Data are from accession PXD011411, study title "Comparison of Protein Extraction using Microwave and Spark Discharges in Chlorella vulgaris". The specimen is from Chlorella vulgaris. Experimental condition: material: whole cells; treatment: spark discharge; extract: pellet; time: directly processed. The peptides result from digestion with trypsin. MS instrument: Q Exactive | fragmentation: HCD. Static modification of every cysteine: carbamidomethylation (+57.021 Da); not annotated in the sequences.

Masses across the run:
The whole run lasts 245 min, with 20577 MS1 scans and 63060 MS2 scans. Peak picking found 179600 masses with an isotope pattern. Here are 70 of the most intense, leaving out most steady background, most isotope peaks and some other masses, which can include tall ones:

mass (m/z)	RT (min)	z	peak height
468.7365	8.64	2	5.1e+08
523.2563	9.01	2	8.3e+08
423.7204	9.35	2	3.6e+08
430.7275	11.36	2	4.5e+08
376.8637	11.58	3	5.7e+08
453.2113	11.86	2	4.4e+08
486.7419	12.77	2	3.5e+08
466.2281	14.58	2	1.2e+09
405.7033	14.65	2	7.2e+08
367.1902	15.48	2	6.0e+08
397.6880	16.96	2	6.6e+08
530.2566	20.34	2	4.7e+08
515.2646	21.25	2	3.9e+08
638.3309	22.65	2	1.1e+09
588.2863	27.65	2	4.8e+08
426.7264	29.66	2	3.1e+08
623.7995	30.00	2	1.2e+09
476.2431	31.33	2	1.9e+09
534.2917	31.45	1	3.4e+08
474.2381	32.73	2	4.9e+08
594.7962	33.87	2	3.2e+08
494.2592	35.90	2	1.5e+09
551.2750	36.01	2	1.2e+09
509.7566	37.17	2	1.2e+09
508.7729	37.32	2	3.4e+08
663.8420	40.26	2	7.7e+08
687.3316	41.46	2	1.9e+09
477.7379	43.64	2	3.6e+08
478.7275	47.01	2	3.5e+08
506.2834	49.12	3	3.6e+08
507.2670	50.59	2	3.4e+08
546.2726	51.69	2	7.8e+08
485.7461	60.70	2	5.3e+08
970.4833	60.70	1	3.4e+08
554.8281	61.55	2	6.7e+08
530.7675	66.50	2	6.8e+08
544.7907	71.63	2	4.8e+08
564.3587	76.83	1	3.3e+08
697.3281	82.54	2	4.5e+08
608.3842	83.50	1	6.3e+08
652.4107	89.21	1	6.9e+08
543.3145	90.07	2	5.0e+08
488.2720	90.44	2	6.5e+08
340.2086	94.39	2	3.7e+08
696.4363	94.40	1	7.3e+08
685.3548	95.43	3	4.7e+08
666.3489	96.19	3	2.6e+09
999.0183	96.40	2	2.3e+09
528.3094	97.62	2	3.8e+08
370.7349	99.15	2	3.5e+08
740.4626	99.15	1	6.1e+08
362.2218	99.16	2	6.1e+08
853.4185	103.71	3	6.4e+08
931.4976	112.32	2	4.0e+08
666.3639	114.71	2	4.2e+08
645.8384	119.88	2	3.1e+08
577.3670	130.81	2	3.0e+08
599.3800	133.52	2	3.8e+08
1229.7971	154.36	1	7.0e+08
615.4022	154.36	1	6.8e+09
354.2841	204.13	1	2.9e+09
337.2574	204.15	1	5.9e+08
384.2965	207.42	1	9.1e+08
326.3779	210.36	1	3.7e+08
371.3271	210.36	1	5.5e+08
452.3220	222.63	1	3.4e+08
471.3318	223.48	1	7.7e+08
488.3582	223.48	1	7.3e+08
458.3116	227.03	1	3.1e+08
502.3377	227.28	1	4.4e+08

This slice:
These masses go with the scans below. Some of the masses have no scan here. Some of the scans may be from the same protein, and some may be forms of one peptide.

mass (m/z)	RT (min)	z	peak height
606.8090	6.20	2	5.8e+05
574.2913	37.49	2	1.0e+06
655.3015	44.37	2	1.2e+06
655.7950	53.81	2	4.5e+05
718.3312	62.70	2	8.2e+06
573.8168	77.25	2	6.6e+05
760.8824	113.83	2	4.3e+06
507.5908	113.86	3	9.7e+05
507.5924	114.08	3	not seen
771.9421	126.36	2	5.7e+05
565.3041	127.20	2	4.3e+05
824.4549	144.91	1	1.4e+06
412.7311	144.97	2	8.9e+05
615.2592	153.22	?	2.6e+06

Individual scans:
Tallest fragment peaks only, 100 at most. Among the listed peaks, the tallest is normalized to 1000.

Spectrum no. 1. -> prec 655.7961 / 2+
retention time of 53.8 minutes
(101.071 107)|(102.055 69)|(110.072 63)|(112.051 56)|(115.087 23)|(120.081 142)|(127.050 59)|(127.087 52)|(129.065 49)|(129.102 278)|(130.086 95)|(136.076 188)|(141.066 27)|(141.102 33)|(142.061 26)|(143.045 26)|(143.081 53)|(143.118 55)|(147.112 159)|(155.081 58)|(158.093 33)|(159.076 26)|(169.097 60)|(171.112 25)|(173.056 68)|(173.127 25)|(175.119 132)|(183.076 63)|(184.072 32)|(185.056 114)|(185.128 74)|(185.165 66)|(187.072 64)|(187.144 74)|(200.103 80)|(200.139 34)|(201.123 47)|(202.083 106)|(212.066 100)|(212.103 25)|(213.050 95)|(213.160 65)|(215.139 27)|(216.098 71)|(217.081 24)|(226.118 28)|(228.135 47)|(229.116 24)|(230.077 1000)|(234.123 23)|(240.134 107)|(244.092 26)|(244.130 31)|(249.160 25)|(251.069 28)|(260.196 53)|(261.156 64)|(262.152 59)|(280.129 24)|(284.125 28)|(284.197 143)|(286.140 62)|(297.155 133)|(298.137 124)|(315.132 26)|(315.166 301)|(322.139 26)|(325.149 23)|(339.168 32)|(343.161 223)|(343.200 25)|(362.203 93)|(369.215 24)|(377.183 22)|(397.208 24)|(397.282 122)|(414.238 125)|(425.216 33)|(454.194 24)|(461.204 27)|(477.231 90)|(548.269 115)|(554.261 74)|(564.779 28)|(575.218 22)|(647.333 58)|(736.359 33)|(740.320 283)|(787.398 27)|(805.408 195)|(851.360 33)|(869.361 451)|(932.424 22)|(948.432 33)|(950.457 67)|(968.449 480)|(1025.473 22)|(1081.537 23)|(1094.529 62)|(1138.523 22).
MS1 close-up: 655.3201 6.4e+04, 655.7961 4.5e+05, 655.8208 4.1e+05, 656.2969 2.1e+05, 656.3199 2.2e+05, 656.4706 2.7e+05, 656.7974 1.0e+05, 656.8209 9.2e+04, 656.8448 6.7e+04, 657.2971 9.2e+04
Proposed sequence: GN[Deamidated]GLVEGEESYR (confidence 0.98)
Labelled peaks: 102.055: imm(E), 136.076: imm(Y), 158.093: y1-NH3, 173.056: b2, 175.119: y1, 202.083: a3, 212.066: b3-H2O, 213.050: b3-NH3, 230.077: b3, 286.140: internal N[Deamidated]GL, 315.166: a4, 325.149: b4-H2O, 343.161: b4, 425.216: y3, 554.261: y4, 740.320: y6, 851.360: y7-H2O, 869.361: y7, 968.449: y8, 1138.523: y10

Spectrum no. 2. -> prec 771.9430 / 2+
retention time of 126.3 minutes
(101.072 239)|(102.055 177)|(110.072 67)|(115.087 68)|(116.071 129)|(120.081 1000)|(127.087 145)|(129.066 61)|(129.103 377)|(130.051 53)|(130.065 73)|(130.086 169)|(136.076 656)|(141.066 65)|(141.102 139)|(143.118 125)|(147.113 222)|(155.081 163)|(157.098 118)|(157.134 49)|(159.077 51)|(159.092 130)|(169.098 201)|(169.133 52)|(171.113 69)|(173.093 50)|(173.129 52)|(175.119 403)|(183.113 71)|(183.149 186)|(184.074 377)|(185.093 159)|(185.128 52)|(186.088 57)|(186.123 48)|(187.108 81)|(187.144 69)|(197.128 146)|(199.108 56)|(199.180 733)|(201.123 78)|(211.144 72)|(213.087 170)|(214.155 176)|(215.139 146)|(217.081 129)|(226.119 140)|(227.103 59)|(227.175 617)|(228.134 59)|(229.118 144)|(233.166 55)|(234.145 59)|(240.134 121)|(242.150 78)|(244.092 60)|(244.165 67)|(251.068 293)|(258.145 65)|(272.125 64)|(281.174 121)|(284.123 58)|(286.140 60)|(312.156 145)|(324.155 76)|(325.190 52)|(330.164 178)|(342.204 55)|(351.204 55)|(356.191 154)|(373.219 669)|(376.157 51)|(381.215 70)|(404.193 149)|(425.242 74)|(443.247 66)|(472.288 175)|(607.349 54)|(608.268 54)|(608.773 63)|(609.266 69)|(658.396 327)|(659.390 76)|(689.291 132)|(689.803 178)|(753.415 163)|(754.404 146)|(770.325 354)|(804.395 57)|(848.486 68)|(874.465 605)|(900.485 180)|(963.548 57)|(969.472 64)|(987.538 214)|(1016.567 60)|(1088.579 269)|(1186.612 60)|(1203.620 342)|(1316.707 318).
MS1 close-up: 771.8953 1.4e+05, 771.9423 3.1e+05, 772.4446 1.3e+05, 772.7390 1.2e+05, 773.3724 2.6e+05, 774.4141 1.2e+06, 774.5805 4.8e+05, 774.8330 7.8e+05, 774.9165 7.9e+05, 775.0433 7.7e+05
Proposed sequence: LLLDTLTDSVVPTR (confidence 0.99)
Labelled peaks: 175.119: y1, 199.180: a2, 227.175: b2, 312.156: internal LDT-H2O, 330.164: internal LDT, 342.204: internal LLD, 356.191: y3-NH3, 373.219: y3, 443.247: internal LLDT, 472.288: y4, 658.396: y6, 874.465: y8, 987.538: y9, 1088.579: y10, 1203.620: y11, 1316.707: y12

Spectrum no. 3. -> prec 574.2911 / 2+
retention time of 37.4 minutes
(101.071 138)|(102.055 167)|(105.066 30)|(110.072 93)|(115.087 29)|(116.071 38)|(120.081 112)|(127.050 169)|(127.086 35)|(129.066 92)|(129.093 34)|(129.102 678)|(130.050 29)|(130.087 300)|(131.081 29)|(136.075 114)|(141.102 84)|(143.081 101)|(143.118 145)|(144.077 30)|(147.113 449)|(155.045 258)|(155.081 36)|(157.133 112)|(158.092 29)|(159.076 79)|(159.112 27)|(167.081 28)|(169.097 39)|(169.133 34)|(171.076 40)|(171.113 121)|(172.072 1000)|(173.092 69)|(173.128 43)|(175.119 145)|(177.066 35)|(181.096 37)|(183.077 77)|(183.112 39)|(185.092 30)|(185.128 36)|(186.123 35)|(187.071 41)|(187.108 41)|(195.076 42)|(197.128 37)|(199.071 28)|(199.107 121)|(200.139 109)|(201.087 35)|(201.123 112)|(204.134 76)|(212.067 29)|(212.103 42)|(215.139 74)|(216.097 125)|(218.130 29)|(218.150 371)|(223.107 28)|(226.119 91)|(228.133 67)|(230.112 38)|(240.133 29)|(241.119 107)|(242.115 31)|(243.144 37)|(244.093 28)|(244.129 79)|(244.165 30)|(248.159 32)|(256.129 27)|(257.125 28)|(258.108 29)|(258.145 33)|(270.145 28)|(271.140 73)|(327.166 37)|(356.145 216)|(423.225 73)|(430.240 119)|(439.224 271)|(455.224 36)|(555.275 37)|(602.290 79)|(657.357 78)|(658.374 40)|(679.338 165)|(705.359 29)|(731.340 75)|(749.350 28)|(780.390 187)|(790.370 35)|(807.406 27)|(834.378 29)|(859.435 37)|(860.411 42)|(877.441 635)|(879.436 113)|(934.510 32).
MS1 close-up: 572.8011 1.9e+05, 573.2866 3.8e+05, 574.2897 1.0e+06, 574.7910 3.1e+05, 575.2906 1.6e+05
Proposed sequence: GNVPTGAQFEK (confidence 0.90)
Labelled peaks: 101.071: imm(Q), 102.055: imm(E), 120.081: imm(F), 129.102: y1-H2O, 130.087: y1-NH3, 144.077: a2, 147.113: y1, 155.045: b2-NH3, 172.072: b2, 212.103: internal TGA-H2O, 230.112: internal TGA, 243.144: a3, 256.129: internal PTG, 257.125: internal GAQ, 258.145: y2-H2O, 271.140: b3, 327.166: internal PTGA, 423.225: y3, 439.224: y8(2+), 455.224: internal PTGAQ, 602.290: internal PTGAQF, 679.338: y6, 780.390: y7, 859.435: y8-H2O, 860.411: y8-NH3, 877.441: y8

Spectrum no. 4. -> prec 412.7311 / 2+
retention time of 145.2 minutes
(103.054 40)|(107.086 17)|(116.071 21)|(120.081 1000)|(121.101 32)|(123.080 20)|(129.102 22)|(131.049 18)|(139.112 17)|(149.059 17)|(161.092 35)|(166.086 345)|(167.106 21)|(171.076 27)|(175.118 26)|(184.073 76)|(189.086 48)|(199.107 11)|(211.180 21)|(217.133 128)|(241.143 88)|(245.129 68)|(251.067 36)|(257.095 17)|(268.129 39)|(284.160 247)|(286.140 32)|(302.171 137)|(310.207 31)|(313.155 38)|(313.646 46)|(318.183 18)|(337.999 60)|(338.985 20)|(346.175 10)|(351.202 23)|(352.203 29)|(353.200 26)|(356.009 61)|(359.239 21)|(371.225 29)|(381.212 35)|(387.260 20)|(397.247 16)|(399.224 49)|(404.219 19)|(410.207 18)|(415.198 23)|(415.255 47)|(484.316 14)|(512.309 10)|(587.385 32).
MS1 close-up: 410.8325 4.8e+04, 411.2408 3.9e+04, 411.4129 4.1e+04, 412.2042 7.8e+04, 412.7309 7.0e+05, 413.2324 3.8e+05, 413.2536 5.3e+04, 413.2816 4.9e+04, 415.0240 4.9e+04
Proposed sequence: TSLLPFF (confidence 0.95)
Labelled peaks: 120.081: imm(F), 161.092: a2, 166.086: y1, 171.076: b2-H2O, 189.086: b2, 217.133: internal PF-CO, 245.129: internal PF, 284.160: b3-H2O, 302.171: b3, 313.155: y2, 387.260: a4, 397.247: b4-H2O, 404.219: precursor-NH3(2+), 410.207: y3, 415.255: b4, 484.316: a5, 512.309: b5

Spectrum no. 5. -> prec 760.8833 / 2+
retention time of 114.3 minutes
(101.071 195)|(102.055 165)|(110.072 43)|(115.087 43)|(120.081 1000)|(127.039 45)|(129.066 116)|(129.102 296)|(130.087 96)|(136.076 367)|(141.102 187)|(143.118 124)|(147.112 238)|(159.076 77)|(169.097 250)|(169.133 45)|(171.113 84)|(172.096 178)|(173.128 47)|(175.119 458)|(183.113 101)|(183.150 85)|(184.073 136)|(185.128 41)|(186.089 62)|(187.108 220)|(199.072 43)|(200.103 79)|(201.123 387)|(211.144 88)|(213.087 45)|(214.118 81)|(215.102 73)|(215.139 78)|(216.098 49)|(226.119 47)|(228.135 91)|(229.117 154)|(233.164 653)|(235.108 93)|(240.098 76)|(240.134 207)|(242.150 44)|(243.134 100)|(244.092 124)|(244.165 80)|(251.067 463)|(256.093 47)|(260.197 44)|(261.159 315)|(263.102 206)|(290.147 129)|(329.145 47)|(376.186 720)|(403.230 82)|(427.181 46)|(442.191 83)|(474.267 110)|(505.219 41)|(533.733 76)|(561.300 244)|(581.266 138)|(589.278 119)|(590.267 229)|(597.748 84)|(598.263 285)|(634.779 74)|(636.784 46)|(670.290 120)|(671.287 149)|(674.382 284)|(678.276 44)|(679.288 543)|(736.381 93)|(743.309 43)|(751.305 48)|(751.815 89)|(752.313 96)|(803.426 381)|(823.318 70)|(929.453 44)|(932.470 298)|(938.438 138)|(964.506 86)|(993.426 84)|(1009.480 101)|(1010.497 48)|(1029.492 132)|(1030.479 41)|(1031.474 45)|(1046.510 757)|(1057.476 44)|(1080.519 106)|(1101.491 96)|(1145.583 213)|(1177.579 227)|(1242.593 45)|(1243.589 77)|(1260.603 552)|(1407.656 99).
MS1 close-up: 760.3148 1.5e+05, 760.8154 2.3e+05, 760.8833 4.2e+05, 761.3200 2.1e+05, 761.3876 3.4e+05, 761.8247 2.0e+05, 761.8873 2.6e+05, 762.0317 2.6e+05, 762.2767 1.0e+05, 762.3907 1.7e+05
Proposed sequence: IFDVNEELSAIDR (confidence 0.99)
Labelled peaks: 102.055: imm(E), 120.081: imm(F), 159.076: internal SA, 173.128: internal LS-CO, 175.119: y1, 183.113: internal LS-H2O, 185.128: internal AI, 187.108: internal DV-CO, 201.123: internal LS, 214.118: internal VN, 215.102: internal DV, 215.139: internal EL-CO, 216.098: internal NE-CO, 229.117: internal ID, 233.164: a2, 235.108: internal FD-CO, 243.134: internal EL, 244.092: internal NE, 261.159: b2, 263.102: internal FD, 290.147: y2, 329.145: internal DVN, 376.186: b3, 403.230: y3, 474.267: y4, 561.300: y5, 674.382: y6, 803.426: y7, 932.470: y8, 1029.492: b9-H2O, 1030.479: b9-NH3, 1031.474: b9-NH3 M+1, 1046.510: y9, 1145.583: y10, 1242.593: y11-H2O, 1243.589: y11-NH3, 1260.603: y11

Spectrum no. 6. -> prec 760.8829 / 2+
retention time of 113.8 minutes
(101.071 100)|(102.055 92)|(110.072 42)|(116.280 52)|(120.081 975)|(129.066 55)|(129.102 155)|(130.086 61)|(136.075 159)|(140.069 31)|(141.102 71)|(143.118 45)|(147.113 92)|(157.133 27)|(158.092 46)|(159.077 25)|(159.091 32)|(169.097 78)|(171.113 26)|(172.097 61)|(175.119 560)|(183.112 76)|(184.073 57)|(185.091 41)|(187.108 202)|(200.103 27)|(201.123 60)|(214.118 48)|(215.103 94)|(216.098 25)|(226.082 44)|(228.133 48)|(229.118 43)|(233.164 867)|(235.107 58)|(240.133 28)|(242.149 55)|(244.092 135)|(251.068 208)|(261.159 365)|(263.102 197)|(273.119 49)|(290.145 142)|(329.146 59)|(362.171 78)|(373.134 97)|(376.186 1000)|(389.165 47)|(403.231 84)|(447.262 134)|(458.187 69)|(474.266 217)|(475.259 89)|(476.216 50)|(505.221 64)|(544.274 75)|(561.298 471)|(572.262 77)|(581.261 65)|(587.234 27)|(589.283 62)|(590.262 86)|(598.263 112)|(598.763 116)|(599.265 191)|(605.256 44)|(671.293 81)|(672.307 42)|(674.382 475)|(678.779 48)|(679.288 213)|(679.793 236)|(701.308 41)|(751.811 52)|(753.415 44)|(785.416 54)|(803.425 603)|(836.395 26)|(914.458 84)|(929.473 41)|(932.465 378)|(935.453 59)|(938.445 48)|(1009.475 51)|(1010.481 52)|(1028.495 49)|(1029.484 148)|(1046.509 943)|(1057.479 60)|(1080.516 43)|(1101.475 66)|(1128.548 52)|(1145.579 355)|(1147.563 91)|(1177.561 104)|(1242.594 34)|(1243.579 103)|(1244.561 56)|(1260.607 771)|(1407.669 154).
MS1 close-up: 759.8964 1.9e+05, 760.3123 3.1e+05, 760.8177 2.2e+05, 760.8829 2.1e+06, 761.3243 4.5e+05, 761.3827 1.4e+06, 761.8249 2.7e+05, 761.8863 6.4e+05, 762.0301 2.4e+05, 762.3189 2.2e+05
Same precursor as scan 5. The peaks in common include that scan's y4, y5, y6, y7, y8, y9, y10 and y11.
Proposed sequence: IFDVNEELSAIDR (confidence 0.99)
Labelled peaks: 102.055: imm(E), 120.081: imm(F), 158.092: y1-NH3, 159.077: internal SA, 175.119: y1, 183.112: internal LS-H2O, 187.108: internal DV-CO, 201.123: internal LS, 214.118: internal VN, 215.103: internal DV, 216.098: internal NE-CO, 226.082: internal NE-H2O, 229.118: internal ID, 233.164: a2, 235.107: internal FD-CO, 244.092: internal NE, 261.159: b2, 263.102: internal FD, 273.119: y2-NH3, 290.145: y2, 329.146: internal DVN, 362.171: internal FDV, 373.134: internal NEE, 376.186: b3, 403.231: y3, 447.262: a4, 458.187: internal DVNE, 474.266: y4, 475.259: b4, 476.216: internal FDVN, 544.274: y5-NH3, 561.298: y5, 674.382: y6, 701.308: b6-NH3, 785.416: y7-H2O, 803.425: y7, 914.458: y8-H2O, 932.465: y8, 1028.495: y9-H2O, 1029.484: b9-H2O, 1046.509: y9, 1128.548: y10-NH3, 1145.579: y10, 1242.594: y11-H2O, 1243.579: y11-NH3, 1260.607: y11, 1407.669: y12

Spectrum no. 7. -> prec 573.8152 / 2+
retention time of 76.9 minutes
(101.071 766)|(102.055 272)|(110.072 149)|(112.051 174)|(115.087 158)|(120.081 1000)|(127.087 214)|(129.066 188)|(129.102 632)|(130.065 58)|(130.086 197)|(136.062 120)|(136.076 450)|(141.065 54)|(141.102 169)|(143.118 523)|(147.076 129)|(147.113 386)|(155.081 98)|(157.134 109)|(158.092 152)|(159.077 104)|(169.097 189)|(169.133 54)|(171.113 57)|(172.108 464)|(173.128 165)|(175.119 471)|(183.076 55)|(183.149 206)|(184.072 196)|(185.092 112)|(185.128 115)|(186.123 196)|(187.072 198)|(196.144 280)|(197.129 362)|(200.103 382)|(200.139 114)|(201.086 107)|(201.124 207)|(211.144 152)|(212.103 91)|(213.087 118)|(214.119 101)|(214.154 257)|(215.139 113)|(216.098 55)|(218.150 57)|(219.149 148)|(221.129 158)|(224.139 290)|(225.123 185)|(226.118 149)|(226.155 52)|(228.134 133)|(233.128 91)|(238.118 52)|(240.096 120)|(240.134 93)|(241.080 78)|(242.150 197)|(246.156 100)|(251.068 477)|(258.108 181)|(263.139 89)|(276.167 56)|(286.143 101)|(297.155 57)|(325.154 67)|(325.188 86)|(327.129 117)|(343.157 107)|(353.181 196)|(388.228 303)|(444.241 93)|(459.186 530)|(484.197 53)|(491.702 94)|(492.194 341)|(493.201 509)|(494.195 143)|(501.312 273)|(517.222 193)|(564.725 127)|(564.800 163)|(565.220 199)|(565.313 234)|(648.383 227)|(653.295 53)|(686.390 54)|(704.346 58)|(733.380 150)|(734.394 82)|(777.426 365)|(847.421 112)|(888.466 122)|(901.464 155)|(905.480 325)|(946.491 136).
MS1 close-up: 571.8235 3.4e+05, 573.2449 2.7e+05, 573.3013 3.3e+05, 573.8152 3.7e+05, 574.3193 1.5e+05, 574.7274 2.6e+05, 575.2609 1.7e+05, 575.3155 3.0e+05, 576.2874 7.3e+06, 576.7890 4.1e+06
Proposed sequence: QLQEFLAAAR (confidence 0.99)
Labelled peaks: 101.071: a1, 102.055: imm(E), 120.081: imm(F), 158.092: y1-NH3, 175.119: y1, 214.119: internal AAA, 214.154: a2, 224.139: b2-H2O, 225.123: b2-NH3, 242.150: b2, 246.156: y2, 353.181: b3-NH3, 388.228: y4, 444.241: y8-H2O(2+), 501.312: y5, 565.313: precursor-NH3(2+), 648.383: y6, 777.426: y7, 888.466: y8-NH3, 901.464: b8, 905.480: y8

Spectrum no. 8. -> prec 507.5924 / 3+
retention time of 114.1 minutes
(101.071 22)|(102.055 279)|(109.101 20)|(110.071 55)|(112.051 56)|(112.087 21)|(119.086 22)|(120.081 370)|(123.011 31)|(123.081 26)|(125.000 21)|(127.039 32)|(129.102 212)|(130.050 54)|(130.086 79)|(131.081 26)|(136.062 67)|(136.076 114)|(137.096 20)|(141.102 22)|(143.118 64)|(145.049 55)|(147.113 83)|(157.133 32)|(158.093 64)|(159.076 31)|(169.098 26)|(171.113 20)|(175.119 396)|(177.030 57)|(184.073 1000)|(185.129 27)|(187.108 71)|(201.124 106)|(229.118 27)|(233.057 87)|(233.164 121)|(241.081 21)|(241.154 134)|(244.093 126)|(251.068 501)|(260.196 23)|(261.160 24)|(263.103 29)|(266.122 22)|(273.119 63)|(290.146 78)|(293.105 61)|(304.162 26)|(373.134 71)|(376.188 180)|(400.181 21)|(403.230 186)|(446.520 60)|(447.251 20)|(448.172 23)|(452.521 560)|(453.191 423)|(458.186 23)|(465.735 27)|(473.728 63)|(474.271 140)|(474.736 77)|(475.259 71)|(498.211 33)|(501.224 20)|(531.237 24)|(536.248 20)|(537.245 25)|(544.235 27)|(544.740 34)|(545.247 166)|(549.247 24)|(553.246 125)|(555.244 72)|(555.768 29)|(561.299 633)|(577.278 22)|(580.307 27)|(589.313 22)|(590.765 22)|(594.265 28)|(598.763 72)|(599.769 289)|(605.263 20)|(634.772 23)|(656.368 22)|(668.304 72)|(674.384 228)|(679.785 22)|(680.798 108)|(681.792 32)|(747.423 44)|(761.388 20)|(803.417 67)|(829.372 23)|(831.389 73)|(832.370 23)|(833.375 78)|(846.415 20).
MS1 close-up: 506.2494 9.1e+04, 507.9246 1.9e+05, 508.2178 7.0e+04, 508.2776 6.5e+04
Same neutral mass as scan 5, in a different charge state and at about the same time. Recurring here: that scan's b2, b3, y1, y2, y3, y4, y5 and y6.
Proposed sequence: IFDVNEELSAIDR (confidence 0.99)
Labelled peaks: 102.055: imm(E), 112.087: imm(R-NH3), 120.081: imm(F), 158.093: y1-NH3, 175.119: y1, 233.164: a2, 261.160: b2, 273.119: y2-NH3, 290.146: y2, 373.134: internal NEE, 376.188: b3, 403.230: y3, 458.186: internal DVNE, 474.271: y4, 475.259: b4, 561.299: y5, 656.368: y6-H2O, 674.384: y6, 829.372: b7-H2O

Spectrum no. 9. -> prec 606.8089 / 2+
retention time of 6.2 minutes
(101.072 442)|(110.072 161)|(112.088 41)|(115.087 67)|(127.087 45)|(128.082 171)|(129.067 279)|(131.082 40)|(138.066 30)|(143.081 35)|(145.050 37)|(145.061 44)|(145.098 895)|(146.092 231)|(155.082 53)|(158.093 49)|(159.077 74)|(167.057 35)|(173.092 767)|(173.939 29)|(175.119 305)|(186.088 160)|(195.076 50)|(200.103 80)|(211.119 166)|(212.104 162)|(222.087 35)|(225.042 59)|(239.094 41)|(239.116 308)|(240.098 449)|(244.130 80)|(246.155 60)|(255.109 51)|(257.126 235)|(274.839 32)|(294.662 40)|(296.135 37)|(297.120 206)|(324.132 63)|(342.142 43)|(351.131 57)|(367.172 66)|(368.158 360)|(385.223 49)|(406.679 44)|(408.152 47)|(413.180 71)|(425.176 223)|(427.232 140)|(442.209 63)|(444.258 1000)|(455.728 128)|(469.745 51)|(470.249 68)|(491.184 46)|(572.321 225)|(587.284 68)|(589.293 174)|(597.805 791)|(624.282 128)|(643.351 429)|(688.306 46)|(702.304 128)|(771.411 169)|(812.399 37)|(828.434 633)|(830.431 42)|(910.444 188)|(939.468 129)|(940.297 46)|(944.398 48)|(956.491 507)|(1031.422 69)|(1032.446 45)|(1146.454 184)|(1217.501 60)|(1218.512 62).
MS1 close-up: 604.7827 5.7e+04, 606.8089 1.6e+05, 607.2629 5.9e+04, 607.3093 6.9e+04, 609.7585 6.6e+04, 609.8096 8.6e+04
Proposed sequence: QQQGQAQPTAR (confidence 0.99)
Labelled peaks: 101.072: a1, 112.088: imm(R-NH3), 158.093: y1-NH3, 175.119: y1, 186.088: internal QG, 200.103: internal QA, 239.116: b2-H2O, 240.098: b2-NH3, 246.155: y2, 257.126: b2, 367.172: b3-H2O, 368.158: b3-NH3, 425.176: b4-NH3, 427.232: y4-NH3, 442.209: b4, 444.258: y4, 469.745: y9-H2O(2+), 572.321: y5, 597.805: precursor-H2O(2+), 624.282: b6-NH3, 643.351: y6, 771.411: y7, 828.434: y8, 939.468: y9-NH3, 956.491: y9
Looks chimeric with: TAASGGSAADSNQDSDTHK (3+, m/z 607.26): 173.092: b2, 244.130: b3, 385.223: y3, 587.284: y5, 702.304: y6, 1217.501: y11

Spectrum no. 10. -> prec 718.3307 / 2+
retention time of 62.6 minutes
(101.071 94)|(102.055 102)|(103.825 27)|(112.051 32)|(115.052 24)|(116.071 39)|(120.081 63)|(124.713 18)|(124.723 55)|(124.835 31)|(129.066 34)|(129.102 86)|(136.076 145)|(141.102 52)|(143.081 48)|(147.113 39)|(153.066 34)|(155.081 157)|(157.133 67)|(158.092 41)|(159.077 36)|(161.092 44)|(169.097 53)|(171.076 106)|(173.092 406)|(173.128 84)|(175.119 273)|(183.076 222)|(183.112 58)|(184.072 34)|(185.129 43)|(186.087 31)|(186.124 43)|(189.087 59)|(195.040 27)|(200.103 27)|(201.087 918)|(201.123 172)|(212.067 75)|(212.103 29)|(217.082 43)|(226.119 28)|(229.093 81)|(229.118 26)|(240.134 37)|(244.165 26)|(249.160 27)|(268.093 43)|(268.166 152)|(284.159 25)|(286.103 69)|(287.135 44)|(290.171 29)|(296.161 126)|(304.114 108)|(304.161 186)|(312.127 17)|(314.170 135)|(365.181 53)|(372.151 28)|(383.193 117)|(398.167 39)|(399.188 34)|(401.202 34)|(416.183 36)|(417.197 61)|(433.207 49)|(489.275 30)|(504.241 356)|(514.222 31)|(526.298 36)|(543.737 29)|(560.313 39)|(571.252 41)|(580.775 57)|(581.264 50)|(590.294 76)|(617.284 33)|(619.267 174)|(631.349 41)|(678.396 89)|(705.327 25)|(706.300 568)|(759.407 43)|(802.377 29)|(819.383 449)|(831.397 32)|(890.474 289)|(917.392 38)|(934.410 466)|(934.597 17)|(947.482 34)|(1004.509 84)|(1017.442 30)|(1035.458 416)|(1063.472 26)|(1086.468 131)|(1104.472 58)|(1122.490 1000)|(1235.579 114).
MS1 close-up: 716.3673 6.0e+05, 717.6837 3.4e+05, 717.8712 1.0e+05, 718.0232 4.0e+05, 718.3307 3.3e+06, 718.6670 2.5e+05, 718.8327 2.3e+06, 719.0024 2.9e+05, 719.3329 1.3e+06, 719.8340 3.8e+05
Proposed sequence: EAISTDLSDAEER (confidence 0.99)
Labelled peaks: 102.055: a1, 157.133: internal AI-CO, 158.092: y1-NH3, 161.092: internal ST-CO, 171.076: internal ST-H2O, 173.092: a2, 173.128: internal IS-CO, 175.119: y1, 183.076: b2-H2O, 183.112: internal IS-H2O, 185.129: internal AI, 189.087: internal ST, 201.087: b2, 201.123: internal IS, 217.082: internal TD, 229.118: internal DL, 286.103: internal STD-H2O, 287.135: y2-NH3, 296.161: b3-H2O, 304.114: internal STD, 304.161: y2, 314.170: b3, 383.193: b4-H2O, 401.202: b4, 417.197: internal ISTD, 433.207: y3, 504.241: y4, 617.284: b6, 619.267: y5, 706.300: y6, 819.383: y7, 917.392: y8-NH3, 934.410: y8, 1017.442: y9-H2O, 1035.458: y9, 1104.472: y10-H2O, 1122.490: y10, 1235.579: y11

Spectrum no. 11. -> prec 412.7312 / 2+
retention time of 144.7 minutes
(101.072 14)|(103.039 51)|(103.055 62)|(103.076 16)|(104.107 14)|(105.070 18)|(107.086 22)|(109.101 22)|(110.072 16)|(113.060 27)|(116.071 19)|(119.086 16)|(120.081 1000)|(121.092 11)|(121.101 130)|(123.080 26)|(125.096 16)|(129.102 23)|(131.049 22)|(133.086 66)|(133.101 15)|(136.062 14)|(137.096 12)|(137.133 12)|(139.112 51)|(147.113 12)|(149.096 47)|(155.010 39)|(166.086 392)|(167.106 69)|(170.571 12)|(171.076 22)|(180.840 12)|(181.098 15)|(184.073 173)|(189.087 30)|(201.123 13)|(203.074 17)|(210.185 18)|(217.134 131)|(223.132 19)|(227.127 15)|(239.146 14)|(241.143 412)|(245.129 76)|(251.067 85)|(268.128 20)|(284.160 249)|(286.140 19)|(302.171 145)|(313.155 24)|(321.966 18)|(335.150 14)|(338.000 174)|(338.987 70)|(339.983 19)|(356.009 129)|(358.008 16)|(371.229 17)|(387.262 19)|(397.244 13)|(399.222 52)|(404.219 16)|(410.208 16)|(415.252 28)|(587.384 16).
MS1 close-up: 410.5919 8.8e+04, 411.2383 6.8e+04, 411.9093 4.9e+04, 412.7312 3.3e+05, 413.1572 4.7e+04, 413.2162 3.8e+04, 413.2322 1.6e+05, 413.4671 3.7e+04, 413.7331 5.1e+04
The same precursor as scan 4. Shared peaks include scan 4's b2, b3, b4, y1, y2 and y3.
Proposed sequence: TSLLPFF (confidence 0.90)
Labelled peaks: 120.081: imm(F), 166.086: y1, 171.076: b2-H2O, 189.087: b2, 201.123: internal SL, 217.134: internal PF-CO, 245.129: internal PF, 284.160: b3-H2O, 302.171: b3, 313.155: y2, 387.262: a4, 397.244: b4-H2O, 404.219: precursor-NH3(2+), 410.208: y3, 415.252: b4

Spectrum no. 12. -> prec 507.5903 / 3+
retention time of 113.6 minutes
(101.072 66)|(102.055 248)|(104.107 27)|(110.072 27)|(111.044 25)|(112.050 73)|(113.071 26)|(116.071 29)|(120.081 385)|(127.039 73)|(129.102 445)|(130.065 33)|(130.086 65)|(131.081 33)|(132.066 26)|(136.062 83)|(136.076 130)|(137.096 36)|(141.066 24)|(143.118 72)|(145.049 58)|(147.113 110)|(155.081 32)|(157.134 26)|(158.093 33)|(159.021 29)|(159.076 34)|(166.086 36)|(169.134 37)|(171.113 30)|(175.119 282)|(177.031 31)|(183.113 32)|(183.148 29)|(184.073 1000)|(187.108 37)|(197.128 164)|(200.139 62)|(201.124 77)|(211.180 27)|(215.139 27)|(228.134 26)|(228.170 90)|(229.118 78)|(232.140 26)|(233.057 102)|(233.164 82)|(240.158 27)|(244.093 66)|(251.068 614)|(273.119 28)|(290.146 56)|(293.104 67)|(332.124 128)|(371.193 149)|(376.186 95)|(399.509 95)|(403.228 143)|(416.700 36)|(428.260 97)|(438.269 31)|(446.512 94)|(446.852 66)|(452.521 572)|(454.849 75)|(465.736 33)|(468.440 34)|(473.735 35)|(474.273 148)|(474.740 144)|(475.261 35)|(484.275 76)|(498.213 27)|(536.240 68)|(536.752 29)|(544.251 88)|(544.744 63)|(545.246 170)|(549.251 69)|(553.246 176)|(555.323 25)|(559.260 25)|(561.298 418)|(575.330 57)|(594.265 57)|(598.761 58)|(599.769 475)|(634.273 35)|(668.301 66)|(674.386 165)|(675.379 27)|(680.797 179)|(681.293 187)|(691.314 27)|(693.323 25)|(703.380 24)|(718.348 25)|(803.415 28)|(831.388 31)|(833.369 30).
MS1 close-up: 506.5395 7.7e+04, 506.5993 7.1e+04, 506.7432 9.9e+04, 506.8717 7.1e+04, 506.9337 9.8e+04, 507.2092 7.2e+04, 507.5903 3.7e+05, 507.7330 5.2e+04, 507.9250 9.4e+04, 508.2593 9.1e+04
The same neutral mass as scan 6, at another charge and at about the same time. Recurring here: that scan's b4, y1, y2, y3, y4, y5, y6 and y7.
Proposed sequence: IFDVNEELSAIDR (confidence 0.99)
Labelled peaks: 102.055: imm(E), 120.081: imm(F), 158.093: y1-NH3, 175.119: y1, 233.164: a2, 273.119: y2-NH3, 290.146: y2, 376.186: b3, 403.228: y3, 474.273: y4, 475.261: b4, 561.298: y5, 674.386: y6, 718.348: b6, 803.415: y7

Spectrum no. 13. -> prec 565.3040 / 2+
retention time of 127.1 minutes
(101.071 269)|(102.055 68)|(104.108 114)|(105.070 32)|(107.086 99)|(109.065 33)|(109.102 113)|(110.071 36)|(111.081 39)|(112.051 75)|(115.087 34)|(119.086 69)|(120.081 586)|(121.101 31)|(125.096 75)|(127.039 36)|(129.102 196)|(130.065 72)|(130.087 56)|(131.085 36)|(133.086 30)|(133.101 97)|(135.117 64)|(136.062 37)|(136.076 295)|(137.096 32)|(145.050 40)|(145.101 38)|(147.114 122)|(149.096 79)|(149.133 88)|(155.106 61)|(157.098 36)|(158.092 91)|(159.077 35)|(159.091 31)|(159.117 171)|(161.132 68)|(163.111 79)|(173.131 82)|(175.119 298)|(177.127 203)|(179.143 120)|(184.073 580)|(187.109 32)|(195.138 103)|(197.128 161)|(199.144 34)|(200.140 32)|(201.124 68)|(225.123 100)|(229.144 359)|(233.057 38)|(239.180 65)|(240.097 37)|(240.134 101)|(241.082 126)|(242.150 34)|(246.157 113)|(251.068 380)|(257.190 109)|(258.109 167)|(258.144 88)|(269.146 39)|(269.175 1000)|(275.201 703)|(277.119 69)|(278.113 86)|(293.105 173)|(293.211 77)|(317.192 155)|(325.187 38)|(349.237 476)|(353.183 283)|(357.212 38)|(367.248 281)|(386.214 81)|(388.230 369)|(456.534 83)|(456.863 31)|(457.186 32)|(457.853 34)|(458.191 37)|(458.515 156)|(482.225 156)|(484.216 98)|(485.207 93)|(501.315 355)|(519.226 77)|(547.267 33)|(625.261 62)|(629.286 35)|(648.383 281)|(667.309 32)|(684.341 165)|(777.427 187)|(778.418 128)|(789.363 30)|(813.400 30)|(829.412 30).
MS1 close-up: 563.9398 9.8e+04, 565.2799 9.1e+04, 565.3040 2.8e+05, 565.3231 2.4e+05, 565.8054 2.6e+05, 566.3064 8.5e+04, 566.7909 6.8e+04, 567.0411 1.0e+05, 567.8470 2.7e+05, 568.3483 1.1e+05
Compared with scan 7, this peptide measures about 17.02 Da lighter. The peaks in common include scan 7's y1, y2, y4, y5, y6 and y7. Shifted by that mass: that scan's b2 to 225.123.
Proposed sequence: [Gln->pyro-Glu]-QLQEFLAAAR (confidence 0.99)
Labelled peaks: 101.071: imm(Q), 102.055: imm(E), 120.081: imm(F), 158.092: y1-NH3, 175.119: y1, 197.128: a2, 225.123: b2, 246.157: y2, 317.192: y3, 325.187: a3, 353.183: b3, 388.230: y4, 482.225: b4, 501.315: y5, 648.383: y6, 777.427: y7

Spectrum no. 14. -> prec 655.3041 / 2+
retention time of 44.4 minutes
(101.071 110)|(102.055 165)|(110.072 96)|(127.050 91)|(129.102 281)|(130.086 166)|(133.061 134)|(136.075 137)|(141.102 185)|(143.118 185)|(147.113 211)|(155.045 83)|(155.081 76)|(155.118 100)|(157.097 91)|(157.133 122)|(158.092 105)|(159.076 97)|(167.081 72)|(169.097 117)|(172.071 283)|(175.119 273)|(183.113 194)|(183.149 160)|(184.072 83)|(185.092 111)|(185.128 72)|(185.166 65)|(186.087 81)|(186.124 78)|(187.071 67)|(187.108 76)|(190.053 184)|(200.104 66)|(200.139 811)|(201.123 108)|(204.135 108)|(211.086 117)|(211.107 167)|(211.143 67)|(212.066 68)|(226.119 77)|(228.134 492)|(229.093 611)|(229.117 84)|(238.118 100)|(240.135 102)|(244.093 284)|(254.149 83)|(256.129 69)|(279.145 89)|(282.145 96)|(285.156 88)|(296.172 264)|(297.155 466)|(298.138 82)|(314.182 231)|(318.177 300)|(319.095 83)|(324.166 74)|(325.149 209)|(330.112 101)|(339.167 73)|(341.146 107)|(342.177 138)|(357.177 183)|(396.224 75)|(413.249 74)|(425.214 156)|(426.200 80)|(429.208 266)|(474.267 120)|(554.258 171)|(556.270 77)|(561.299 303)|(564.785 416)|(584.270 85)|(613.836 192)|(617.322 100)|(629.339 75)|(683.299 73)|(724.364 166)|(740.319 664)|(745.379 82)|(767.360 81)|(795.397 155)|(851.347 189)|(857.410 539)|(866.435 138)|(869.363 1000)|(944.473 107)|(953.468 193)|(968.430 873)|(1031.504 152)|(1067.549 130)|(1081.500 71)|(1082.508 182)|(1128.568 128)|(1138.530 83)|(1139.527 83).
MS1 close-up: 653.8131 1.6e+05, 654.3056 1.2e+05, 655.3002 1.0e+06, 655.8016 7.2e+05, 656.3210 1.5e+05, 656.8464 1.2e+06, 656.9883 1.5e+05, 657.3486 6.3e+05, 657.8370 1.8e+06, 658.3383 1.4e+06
Compared with scan 1, this peptide measures about 0.98 Da lighter. Recurring here: scan 1's y1, y3, y4, y6, y7, y8 and y10. Moved by the same mass: that scan's b2 to 172.071, b3 to 229.093, b4 to 342.177.
Proposed sequence: GNGLVEGEESYR (confidence 0.99)
Labelled peaks: 102.055: imm(E), 136.075: imm(Y), 155.045: b2-NH3, 158.092: y1-NH3, 172.071: b2, 175.119: y1, 211.086: b3-H2O, 212.066: b3-NH3, 229.093: b3, 285.156: internal NGL, 314.182: a4, 324.166: b4-H2O, 325.149: b4-NH3, 342.177: b4, 425.214: y3, 554.258: y4, 683.299: y5, 740.319: y6, 851.347: y7-H2O, 869.363: y7, 968.430: y8, 1138.530: y10, 1139.527: y10 M+1

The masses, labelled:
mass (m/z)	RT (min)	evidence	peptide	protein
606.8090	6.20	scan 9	QQQGQAQPTAR	Uncharacterized protein (A0A9D4Z0S0)
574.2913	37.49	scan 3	GNVPTGAQFEK	Uncharacterized protein (A0A9D4Z0S0)
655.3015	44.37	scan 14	GNGLVEGEESYR	Uncharacterized protein (A0A9D4YZY4)
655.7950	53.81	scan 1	GN[Deamidated]GLVEGEESYR	Uncharacterized protein (A0A9D4YZY4)
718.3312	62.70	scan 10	EAISTDLSDAEER	Uncharacterized protein (A0A9D4YZY4)
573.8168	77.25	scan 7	QLQEFLAAAR	Uncharacterized protein (A0A9D4Z0S0)
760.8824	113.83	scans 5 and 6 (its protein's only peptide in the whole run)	IFDVNEELSAIDR	Monooxygenase (A0A9D4TML9) (rests on one peptide)
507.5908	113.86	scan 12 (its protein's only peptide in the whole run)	IFDVNEELSAIDR	Monooxygenase (A0A9D4TML9) (rests on one peptide)
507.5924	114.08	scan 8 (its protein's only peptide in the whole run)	IFDVNEELSAIDR	Monooxygenase (A0A9D4TML9) (rests on one peptide)
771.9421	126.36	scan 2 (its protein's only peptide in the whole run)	LLLDTLTDSVVPTR	RNA-editing substrate-binding complex 6 protein domain-containing protein (A0A9D4TGL6) (rests on one peptide)
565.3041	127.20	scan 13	[Gln->pyro-Glu]-QLQEFLAAAR	Uncharacterized protein (A0A9D4Z0S0)
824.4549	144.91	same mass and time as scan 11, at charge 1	TSLLPFF	Uncharacterized protein (A0A9D4YZY4)
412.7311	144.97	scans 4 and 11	TSLLPFF	Uncharacterized protein (A0A9D4YZY4)
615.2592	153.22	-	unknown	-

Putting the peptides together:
- Scans 1, 4, 10, 11 and 14: 3 peptides of Uncharacterized protein (D9Q98_001606, A0A9D4YZY4). These scans cover residues 95-107, 129-140 and 188-194 of its 194 residues.
- Scans 3, 7, 9 and 13: 3 peptides of Uncharacterized protein (D9Q98_002267, A0A9D4Z0S0). These scans cover residues 236-246 and 317-337 of its 361 residues.